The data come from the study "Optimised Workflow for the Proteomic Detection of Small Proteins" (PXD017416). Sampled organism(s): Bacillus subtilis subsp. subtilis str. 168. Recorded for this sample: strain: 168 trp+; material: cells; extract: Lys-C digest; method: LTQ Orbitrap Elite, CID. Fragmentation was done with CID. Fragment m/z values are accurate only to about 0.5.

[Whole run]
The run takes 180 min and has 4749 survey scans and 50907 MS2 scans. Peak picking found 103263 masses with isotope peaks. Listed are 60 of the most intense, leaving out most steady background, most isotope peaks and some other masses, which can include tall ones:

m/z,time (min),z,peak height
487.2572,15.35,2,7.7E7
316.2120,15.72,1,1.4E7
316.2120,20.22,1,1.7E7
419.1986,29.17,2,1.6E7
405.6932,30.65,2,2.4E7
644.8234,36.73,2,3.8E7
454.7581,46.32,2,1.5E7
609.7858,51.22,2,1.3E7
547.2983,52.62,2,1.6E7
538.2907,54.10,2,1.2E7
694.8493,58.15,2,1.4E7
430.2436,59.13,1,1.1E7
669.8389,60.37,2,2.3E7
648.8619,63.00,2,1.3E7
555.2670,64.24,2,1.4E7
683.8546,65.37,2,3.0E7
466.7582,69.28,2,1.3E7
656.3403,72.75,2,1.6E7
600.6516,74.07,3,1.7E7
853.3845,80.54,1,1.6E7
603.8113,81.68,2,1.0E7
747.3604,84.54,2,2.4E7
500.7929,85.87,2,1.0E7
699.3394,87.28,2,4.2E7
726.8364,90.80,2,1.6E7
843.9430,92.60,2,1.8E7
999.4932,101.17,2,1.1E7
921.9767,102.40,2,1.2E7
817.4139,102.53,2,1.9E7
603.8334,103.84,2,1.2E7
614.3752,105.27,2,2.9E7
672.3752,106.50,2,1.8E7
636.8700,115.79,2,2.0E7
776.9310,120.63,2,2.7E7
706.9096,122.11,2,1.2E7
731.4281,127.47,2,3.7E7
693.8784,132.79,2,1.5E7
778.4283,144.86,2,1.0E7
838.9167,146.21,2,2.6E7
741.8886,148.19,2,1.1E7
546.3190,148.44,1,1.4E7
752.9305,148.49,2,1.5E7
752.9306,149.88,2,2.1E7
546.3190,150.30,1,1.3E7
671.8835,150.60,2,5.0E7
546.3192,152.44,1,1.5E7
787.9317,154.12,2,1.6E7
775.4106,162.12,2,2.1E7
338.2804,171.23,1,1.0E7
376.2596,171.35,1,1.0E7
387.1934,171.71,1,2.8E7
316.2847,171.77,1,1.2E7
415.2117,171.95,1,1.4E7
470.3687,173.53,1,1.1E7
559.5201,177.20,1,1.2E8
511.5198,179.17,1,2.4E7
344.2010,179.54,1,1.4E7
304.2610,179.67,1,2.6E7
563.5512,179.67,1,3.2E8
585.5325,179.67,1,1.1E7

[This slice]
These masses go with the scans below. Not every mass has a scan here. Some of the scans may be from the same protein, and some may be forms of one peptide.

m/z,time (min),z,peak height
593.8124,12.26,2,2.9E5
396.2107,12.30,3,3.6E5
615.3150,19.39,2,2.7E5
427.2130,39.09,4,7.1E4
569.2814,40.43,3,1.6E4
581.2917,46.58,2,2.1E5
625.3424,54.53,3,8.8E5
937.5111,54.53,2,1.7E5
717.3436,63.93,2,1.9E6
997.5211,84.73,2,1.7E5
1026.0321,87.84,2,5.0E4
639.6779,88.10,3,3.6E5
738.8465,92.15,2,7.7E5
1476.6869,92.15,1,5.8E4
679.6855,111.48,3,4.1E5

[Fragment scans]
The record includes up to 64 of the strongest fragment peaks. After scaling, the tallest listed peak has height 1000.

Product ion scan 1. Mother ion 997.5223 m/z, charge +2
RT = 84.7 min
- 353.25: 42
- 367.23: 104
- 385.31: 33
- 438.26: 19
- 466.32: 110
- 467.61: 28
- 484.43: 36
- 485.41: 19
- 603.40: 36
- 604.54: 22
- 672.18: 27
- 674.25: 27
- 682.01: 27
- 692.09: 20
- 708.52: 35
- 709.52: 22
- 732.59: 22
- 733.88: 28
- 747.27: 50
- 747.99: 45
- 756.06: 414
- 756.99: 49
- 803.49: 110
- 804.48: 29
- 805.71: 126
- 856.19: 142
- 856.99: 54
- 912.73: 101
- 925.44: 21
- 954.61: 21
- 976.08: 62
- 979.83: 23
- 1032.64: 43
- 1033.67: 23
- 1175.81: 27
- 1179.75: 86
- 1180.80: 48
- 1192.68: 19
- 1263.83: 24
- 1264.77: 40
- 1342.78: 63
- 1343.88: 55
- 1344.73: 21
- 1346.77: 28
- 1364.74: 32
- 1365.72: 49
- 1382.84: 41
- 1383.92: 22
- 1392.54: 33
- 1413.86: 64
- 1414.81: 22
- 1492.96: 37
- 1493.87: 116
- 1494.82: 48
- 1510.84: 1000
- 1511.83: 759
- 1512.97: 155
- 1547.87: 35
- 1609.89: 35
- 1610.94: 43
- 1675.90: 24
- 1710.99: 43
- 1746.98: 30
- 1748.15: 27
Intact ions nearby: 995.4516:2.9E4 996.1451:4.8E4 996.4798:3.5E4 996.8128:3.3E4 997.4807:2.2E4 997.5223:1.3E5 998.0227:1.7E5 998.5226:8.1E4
Putative peptide: AVITVPAYFNDAERQATK - very strong, 99%
Ion assignments:
m/z 367.23: b4-H2O
m/z 385.31: b4
m/z 466.32: b5-H2O
m/z 484.43: b5
m/z 603.40: y5
m/z 672.18: y11++
m/z 732.59: y6
m/z 756.06: y13++
m/z 803.49: y7
m/z 804.48: y7 isotope
m/z 805.71: y14++
m/z 856.19: y15++
m/z 912.73: y16++
m/z 1032.64: y9
m/z 1033.67: y9 isotope
m/z 1179.75: y10
m/z 1180.80: y10 isotope
m/z 1342.78: y11
m/z 1343.88: y11 isotope
m/z 1413.86: y12
m/z 1414.81: y12 isotope
m/z 1492.96: y13-H2O
m/z 1493.87: y13-NH3
m/z 1494.82: y13-NH3 isotope
m/z 1510.84: y13
m/z 1511.83: y13 isotope
m/z 1547.87: b14
m/z 1609.89: y14
m/z 1610.94: y14 isotope
m/z 1675.90: b15
m/z 1710.99: y15
m/z 1746.98: b16
m/z 1748.15: b16 isotope

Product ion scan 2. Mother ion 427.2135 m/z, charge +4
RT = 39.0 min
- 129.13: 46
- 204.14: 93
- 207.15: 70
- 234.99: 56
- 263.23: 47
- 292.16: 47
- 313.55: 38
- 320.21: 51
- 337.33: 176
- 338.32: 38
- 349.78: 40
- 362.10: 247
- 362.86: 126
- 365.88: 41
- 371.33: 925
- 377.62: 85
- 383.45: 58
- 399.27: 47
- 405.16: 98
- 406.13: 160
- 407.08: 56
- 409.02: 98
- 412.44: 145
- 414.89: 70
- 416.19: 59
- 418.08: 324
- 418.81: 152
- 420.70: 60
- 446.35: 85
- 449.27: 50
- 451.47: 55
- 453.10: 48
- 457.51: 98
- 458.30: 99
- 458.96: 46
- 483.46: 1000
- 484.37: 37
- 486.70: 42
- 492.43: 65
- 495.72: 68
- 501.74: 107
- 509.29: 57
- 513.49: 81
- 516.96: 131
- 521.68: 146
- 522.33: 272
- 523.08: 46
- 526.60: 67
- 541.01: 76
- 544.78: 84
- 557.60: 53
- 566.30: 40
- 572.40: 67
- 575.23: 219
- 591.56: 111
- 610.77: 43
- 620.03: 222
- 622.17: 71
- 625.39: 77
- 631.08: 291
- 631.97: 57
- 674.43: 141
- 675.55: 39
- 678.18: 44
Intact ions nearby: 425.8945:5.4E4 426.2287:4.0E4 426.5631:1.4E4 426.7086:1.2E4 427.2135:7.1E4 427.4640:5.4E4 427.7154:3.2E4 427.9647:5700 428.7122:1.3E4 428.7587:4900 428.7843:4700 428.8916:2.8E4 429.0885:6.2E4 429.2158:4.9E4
Putative peptide: (carb)-RHMGTDYKVEIEGK - moderate, 80%
Ion assignments:
m/z 129.13: y1-H2O
m/z 204.14: y2
m/z 320.21: b2-NH3
m/z 337.33: b2
m/z 371.33: b6++
m/z 446.35: y4
m/z 457.51: y12+++
m/z 483.46: y8++
m/z 516.96: b8++
m/z 541.01: y9++
m/z 566.30: b9++
m/z 575.23: y5
m/z 591.56: y10++
m/z 620.03: y11++
m/z 631.08: b10++
m/z 674.43: y6
m/z 675.55: y6 isotope

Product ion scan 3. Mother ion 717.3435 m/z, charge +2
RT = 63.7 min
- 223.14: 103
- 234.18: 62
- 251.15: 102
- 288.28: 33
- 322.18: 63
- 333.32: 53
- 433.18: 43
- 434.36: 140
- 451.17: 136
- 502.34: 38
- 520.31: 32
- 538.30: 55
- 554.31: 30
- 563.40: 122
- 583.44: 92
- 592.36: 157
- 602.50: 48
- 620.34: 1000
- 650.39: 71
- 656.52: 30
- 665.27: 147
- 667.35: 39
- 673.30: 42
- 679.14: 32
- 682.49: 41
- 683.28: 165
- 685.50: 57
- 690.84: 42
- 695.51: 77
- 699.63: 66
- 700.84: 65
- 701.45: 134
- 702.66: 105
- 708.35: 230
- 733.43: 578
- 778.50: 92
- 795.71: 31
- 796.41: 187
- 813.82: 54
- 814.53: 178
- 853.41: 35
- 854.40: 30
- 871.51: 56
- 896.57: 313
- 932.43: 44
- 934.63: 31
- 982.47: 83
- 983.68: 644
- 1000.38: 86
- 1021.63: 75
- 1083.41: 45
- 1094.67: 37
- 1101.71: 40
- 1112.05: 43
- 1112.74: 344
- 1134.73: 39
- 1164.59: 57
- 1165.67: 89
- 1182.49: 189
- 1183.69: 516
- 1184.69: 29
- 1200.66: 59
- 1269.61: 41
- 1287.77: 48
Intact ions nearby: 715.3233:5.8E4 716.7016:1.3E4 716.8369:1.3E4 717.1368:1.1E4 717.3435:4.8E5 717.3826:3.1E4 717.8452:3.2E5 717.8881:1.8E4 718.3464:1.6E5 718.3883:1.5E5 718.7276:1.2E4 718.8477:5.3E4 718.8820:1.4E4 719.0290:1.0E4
Putative peptide: SYAESYLGETVSK - very strong, 99%
Ion assignments:
m/z 223.14: a2
m/z 234.18: y2
m/z 251.15: b2
m/z 322.18: b3
m/z 333.32: y3
m/z 433.18: b4-H2O
m/z 434.36: y4
m/z 451.17: b4
m/z 520.31: b5-H2O
m/z 538.30: b5
m/z 563.40: y5
m/z 583.44: y11-H2O++
m/z 592.36: y11++
m/z 602.50: y6-H2O
m/z 620.34: y6
m/z 683.28: b6-H2O
m/z 701.45: b6
m/z 708.35: precursor-H2O++
m/z 733.43: y7
m/z 796.41: b7-H2O
m/z 814.53: b7
m/z 853.41: b8-H2O
m/z 871.51: b8
m/z 896.57: y8
m/z 982.47: b9-H2O
m/z 983.68: y9
m/z 1000.38: b9
m/z 1083.41: b10-H2O
m/z 1094.67: y10-H2O
m/z 1101.71: b10
m/z 1112.74: y10
m/z 1165.67: y11-H2O
m/z 1182.49: b11-H2O
m/z 1183.69: y11
m/z 1184.69: y11 isotope
m/z 1200.66: b11
m/z 1269.61: b12-H2O
m/z 1287.77: b12

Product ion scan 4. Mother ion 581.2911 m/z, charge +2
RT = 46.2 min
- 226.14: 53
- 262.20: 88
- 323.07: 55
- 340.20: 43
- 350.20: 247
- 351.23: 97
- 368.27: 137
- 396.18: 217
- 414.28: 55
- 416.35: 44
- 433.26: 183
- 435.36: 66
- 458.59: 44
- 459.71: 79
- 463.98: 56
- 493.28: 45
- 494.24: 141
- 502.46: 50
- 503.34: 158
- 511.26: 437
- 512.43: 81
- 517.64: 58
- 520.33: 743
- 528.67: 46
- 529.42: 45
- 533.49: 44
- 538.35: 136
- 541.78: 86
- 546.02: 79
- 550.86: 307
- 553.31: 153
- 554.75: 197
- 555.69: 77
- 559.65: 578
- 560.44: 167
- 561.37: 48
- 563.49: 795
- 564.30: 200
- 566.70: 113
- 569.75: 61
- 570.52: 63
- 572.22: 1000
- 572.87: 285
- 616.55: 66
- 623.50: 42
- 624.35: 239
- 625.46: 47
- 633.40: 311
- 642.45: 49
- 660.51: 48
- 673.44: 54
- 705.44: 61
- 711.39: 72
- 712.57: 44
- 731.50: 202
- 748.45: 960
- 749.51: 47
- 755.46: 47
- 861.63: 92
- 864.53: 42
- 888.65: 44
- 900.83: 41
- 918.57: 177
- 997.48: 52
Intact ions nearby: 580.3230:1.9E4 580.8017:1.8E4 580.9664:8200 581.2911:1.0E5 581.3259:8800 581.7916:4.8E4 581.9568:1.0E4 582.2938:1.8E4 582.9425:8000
Putative peptide: ENGIDLSK(carb)DK - strong, 90%
Ion assignments:
m/z 226.14: b2-H2O
m/z 262.20: y2
m/z 396.18: b4-H2O
m/z 414.28: b4
m/z 416.35: y3-NH3
m/z 433.26: y3
m/z 503.34: y4-NH3
m/z 511.26: b5-H2O
m/z 512.43: b5-H2O isotope
m/z 520.33: y4
m/z 572.22: precursor-H2O++
m/z 624.35: b6-H2O
m/z 633.40: y5
m/z 642.45: b6
m/z 711.39: b7-H2O
m/z 731.50: y6-NH3
m/z 748.45: y6
m/z 749.51: y6 isotope
m/z 861.63: y7
m/z 918.57: y8
m/z 997.48: b9-H2O

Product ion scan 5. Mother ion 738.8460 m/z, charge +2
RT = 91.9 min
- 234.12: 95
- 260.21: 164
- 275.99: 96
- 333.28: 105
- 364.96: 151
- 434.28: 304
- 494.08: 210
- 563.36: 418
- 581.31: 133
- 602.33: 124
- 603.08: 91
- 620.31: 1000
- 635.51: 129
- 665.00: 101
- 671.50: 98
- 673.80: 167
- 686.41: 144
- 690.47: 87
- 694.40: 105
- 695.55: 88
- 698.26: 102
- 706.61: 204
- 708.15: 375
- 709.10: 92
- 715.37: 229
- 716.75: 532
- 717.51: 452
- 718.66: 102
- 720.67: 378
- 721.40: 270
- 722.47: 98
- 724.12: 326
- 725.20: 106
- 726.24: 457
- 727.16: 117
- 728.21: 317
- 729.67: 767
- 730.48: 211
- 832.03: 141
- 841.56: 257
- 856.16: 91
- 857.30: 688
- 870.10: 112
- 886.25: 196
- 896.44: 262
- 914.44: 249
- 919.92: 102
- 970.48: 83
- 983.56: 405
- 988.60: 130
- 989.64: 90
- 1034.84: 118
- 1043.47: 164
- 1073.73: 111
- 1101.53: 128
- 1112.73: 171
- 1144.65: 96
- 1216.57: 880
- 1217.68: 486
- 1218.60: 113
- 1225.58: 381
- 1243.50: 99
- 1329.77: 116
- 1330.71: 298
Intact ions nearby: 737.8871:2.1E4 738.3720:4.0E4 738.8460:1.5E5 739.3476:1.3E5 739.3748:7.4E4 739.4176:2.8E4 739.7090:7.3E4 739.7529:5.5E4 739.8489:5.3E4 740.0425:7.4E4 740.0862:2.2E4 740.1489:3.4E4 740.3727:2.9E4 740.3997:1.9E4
Against scan 3, the neutral mass is about 43.01 Da heavier. Recurring here: scan 3's y2, y3, y4, y5, y6 and y9. Shifted by that mass: scan 3's b4 to 494.08, b5 to 581.31, b7 to 857.30, b8 to 914.44, b9 to 1043.47.
Putative peptide: (carb)-SYAESYLGETVSK - strong, 90%
Ion assignments:
m/z 234.12: y2
m/z 333.28: y3
m/z 434.28: y4
m/z 494.08: b4
m/z 563.36: y5
m/z 581.31: b5
m/z 602.33: y6-H2O
m/z 620.31: y6
m/z 673.80: y12++
m/z 715.37: y7-H2O
m/z 726.24: b6-H2O
m/z 727.16: b6-H2O isotope
m/z 729.67: precursor-H2O++
m/z 857.30: b7
m/z 896.44: y8 or b8-H2O
m/z 914.44: b8
m/z 983.56: y9
m/z 1043.47: b9
m/z 1225.58: b11-H2O
m/z 1243.50: b11
m/z 1330.71: b12

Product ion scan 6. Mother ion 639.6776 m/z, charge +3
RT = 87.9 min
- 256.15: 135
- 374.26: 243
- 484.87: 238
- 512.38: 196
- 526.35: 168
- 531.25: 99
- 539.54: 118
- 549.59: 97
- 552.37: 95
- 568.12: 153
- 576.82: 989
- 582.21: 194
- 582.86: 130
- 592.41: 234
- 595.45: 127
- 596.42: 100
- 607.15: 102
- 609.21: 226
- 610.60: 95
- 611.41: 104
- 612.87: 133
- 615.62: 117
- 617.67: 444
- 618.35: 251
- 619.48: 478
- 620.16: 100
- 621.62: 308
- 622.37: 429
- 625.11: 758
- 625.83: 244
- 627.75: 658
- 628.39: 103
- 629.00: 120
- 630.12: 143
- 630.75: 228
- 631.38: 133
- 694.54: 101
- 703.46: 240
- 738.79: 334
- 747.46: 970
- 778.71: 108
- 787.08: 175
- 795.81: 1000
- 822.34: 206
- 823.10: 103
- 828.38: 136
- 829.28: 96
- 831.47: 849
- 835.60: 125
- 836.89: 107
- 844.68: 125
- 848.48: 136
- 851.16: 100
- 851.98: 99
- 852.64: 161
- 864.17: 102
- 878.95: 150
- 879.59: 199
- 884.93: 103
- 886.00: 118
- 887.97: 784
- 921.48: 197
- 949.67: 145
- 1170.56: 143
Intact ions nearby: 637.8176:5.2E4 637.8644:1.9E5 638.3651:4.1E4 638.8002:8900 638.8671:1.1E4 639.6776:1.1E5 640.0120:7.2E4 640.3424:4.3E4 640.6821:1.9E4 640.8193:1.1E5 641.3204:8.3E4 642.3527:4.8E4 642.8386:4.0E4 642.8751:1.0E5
Putative peptide: (carb)-VIANAEGNRTTPSVVAFK - moderate, 75%
Ion assignments:
m/z 256.15: b2
m/z 374.26: y7++
m/z 484.87: b9++
m/z 512.38: b5
m/z 531.25: y15+++
m/z 576.82: b11-H2O++
m/z 610.60: y11++
m/z 703.46: y13++
m/z 738.79: y14++
m/z 747.46: y7
m/z 795.81: y15++
m/z 831.47: y16++
m/z 848.48: y8
m/z 886.00: b17++
m/z 887.97: y17++
m/z 949.67: y9
m/z 1170.56: b11

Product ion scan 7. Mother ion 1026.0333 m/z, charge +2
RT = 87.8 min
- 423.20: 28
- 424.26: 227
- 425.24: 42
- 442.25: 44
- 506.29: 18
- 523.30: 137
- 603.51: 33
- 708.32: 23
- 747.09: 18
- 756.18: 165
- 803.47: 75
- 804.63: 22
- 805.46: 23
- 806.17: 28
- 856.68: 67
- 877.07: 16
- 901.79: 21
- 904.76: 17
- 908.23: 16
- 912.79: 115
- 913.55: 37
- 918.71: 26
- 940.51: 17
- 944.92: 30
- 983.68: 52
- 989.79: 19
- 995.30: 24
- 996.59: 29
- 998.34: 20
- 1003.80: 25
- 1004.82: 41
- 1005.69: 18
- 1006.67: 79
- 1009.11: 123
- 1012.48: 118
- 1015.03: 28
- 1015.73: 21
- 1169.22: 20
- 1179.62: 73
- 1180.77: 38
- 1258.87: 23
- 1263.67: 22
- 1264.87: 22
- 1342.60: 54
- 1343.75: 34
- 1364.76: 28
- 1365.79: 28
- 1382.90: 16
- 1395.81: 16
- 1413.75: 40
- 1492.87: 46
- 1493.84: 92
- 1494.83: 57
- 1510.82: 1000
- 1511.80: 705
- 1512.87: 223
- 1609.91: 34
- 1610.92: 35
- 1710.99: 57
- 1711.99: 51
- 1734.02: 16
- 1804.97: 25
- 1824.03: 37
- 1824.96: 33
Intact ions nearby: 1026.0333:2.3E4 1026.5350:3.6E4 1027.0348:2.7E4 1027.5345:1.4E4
Against scan 1, the neutral mass is about 57.02 Da heavier. Shared peaks include that scan's y11, y12, y13, y13++, y14, y14++, y15 and y16++. Shifted by that mass: that scan's b4 to 442.25.
Putative peptide: (cam)-AVITVPAYFNDAERQATK - moderate, 70%
Ion assignments:
m/z 424.26: b4-H2O
m/z 425.24: b4-H2O isotope
m/z 442.25: b4
m/z 523.30: b5-H2O
m/z 603.51: y5
m/z 756.18: y13++
m/z 803.47: y7
m/z 804.63: y7 isotope
m/z 805.46: y14++
m/z 912.79: y16++
m/z 918.71: y8
m/z 1179.62: y10
m/z 1180.77: y10 isotope
m/z 1342.60: y11
m/z 1343.75: y11 isotope
m/z 1413.75: y12
m/z 1492.87: y13-H2O
m/z 1493.84: y13-NH3
m/z 1494.83: y13-NH3 isotope
m/z 1510.82: y13
m/z 1511.80: y13 isotope
m/z 1609.91: y14
m/z 1610.92: y14 isotope
m/z 1710.99: y15
m/z 1711.99: y15 isotope
m/z 1824.03: y16
m/z 1824.96: y16 isotope

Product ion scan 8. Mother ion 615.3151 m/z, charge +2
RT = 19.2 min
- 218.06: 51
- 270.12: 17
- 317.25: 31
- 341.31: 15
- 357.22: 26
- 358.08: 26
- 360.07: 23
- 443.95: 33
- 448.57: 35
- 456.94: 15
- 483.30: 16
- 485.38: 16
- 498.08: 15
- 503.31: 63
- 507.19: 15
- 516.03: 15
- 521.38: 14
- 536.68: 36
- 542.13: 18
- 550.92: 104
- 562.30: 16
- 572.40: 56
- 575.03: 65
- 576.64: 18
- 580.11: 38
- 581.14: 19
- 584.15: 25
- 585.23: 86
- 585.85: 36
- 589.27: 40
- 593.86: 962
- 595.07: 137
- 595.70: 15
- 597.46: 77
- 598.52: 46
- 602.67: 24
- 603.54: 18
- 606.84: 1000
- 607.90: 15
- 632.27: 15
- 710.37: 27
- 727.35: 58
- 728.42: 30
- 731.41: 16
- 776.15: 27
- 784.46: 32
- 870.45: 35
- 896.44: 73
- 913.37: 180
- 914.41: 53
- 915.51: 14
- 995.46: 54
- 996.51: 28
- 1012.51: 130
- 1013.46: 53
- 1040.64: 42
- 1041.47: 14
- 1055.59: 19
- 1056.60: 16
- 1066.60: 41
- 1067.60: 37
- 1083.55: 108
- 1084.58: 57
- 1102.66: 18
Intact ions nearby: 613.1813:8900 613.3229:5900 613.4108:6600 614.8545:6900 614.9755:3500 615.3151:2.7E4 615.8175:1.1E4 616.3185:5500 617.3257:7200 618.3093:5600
Putative peptide: (carb)-NGERQVGEVAK - strong, 85%
Ion assignments:
m/z 218.06: y2
m/z 317.25: y3
m/z 443.95: y8++
m/z 503.31: y5
m/z 585.23: y6-NH3
m/z 710.37: b6-NH3
m/z 727.35: b6
m/z 728.42: b6 isotope
m/z 784.46: b7
m/z 896.44: b8-NH3
m/z 913.37: b8
m/z 914.41: b8 isotope
m/z 995.46: b9-NH3
m/z 996.51: b9-NH3 isotope
m/z 1012.51: b9
m/z 1013.46: b9 isotope
m/z 1066.60: b10-NH3
m/z 1083.55: b10
m/z 1084.58: b10 isotope

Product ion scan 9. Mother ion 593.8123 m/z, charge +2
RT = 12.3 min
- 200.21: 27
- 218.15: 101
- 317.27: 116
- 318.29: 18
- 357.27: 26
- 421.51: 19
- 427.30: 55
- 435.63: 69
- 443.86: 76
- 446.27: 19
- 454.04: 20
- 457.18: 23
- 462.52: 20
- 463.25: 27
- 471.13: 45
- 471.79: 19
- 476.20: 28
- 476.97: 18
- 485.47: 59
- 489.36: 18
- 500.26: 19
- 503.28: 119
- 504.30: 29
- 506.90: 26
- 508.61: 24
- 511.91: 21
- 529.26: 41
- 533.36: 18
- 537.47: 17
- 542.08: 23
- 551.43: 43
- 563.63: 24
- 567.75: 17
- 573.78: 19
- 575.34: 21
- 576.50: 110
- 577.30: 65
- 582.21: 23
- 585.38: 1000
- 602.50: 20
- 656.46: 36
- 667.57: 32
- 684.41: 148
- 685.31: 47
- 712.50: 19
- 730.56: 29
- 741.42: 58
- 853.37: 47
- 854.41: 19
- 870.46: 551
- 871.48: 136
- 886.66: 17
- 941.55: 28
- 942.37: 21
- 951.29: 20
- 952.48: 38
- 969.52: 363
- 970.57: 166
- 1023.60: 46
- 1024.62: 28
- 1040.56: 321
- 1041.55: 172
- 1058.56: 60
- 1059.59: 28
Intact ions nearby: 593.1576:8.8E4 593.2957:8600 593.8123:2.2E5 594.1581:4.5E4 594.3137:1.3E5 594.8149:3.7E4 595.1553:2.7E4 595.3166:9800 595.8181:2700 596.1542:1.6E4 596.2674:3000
Against scan 8, the neutral mass is about 43.01 Da lighter. The peaks in common include scan 8's y2, y3, y5 and y8++. Moved by the same mass: that scan's b6 to 684.41, b7 to 741.42, b8 to 870.46, b9 to 969.52, b10 to 1040.56.
Putative peptide: NGERQVGEVAK - very strong, 99%
Ion assignments:
m/z 200.21: y2-H2O
m/z 218.15: y2
m/z 317.27: y3
m/z 443.86: y8++
m/z 446.27: y4
m/z 457.18: b4
m/z 503.28: y5
m/z 504.30: y5 isotope
m/z 602.50: y6
m/z 684.41: b6
m/z 685.31: b6 isotope
m/z 730.56: y7
m/z 741.42: b7
m/z 853.37: b8-NH3
m/z 854.41: b8-NH3 isotope
m/z 870.46: b8
m/z 871.48: b8 isotope
m/z 941.55: a9
m/z 952.48: b9-NH3
m/z 969.52: b9
m/z 970.57: b9 isotope
m/z 1023.60: b10-NH3
m/z 1024.62: b10-NH3 isotope
m/z 1040.56: b10
m/z 1041.55: b10 isotope

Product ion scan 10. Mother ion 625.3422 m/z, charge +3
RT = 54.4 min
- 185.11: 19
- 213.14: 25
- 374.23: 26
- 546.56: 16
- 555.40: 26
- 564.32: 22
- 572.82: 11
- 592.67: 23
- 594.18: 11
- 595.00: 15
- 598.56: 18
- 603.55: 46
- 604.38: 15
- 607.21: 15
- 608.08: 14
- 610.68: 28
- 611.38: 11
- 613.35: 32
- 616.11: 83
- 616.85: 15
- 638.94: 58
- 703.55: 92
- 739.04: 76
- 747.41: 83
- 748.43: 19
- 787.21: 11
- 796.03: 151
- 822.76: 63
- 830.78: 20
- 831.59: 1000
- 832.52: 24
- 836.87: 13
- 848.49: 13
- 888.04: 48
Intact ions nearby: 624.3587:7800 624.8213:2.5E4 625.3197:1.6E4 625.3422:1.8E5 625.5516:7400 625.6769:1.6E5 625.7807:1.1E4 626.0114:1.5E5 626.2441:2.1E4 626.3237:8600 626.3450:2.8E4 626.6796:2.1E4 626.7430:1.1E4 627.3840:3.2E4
Putative peptide: VIANAEGNRTTPSVVAFK - very strong, 99%
Ion assignments:
m/z 213.14: b2
m/z 374.23: y7++
m/z 555.40: b11-H2O++
m/z 564.32: b11++
m/z 610.68: y11++
m/z 638.94: y12++
m/z 703.55: y13++
m/z 739.04: y14++
m/z 747.41: y7
m/z 748.43: y7 isotope
m/z 796.03: y15++
m/z 831.59: y16++
m/z 888.04: y17++

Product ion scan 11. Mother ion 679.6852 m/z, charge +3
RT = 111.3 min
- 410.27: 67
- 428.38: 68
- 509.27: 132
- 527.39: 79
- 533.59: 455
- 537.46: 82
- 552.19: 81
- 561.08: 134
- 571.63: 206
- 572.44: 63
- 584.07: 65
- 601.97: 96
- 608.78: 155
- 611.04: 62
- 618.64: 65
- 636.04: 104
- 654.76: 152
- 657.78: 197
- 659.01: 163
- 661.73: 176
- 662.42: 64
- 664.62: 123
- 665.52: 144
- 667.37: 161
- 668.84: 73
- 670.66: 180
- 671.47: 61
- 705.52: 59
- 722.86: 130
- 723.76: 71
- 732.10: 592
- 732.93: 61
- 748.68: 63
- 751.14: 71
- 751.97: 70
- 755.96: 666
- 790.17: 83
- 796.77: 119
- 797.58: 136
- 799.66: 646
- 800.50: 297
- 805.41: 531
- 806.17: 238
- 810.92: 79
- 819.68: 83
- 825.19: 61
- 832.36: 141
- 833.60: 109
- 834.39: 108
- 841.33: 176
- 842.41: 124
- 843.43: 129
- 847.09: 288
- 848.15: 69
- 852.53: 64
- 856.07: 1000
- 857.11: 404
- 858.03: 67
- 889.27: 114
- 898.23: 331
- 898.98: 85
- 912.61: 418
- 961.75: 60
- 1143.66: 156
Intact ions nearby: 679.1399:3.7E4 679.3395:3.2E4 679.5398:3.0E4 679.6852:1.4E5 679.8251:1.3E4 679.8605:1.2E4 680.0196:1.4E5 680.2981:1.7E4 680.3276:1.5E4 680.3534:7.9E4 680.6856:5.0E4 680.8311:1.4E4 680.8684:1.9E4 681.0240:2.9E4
Putative peptide: unassigned

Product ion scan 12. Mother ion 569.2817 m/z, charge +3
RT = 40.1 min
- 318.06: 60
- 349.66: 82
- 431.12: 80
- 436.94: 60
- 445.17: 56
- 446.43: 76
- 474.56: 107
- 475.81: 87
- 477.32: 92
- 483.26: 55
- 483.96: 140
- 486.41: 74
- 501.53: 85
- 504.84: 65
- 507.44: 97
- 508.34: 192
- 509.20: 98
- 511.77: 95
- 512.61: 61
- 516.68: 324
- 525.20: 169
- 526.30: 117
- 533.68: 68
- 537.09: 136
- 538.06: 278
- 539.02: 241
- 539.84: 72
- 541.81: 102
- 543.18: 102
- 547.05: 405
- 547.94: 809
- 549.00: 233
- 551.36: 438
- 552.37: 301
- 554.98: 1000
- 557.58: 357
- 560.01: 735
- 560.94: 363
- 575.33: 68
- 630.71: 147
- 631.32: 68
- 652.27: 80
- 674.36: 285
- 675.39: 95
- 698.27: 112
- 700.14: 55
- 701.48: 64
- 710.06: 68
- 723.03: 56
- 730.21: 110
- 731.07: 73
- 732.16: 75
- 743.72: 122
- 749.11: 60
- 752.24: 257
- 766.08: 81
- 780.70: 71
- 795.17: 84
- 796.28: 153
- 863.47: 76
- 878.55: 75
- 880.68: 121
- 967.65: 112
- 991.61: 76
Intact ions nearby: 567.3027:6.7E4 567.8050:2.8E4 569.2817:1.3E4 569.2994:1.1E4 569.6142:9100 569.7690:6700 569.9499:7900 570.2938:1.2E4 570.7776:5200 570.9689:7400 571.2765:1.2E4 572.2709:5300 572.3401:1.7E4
Putative peptide: RHMGTDYK(carb)VEIEGK - strong, 85%; or (carb)-RHMGTDYKVEIEGK - very weak, 5%
Too few site-determining ions to place the modification firmly.
Ion assignments (top candidate):
m/z 349.66: b6++
m/z 431.12: b7++
m/z 446.43: y4
m/z 504.84: y8++
m/z 516.68: b8++
m/z 575.33: y5
m/z 630.71: b10++
m/z 674.36: y6
m/z 675.39: y6 isotope
m/z 698.27: b6
m/z 752.24: b12++

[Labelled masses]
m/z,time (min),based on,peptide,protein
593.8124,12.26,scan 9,NGERQVGEVAK,dnaK
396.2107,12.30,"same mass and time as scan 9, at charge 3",NGERQVGEVAK,dnaK
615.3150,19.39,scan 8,(carb)-NGERQVGEVAK,dnaK
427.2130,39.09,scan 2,(carb)-RHMGTDYKVEIEGK (uncertain),"dnaK, if the peptide is right"
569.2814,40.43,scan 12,RHMGTDYK(carb)VEIEGK (site uncertain),dnaK
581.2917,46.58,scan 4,ENGIDLSK(carb)DK,dnaK
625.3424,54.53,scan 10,VIANAEGNRTTPSVVAFK,dnaK
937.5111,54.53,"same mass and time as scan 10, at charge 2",VIANAEGNRTTPSVVAFK,dnaK
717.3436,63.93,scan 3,SYAESYLGETVSK,dnaK
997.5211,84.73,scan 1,AVITVPAYFNDAERQATK,dnaK
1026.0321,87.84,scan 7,(cam)-AVITVPAYFNDAERQATK (uncertain),"dnaK, if the peptide is right"
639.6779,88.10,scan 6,(carb)-VIANAEGNRTTPSVVAFK (uncertain),"dnaK, if the peptide is right"
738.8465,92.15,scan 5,(carb)-SYAESYLGETVSK,dnaK
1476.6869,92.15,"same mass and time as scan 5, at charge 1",(carb)-SYAESYLGETVSK,dnaK
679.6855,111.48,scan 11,unlabelled,-

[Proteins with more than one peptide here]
- Scans 1, 3, 4, 5, 8, 9, 10 and 12: 6 peptides of Chaperone protein DnaK (dnaK, P17820). These scans cover residues 26-54, 69-82, 99-129 and 217-226 of its 611 residues. Scans 2, 6 and 7 may belong here too.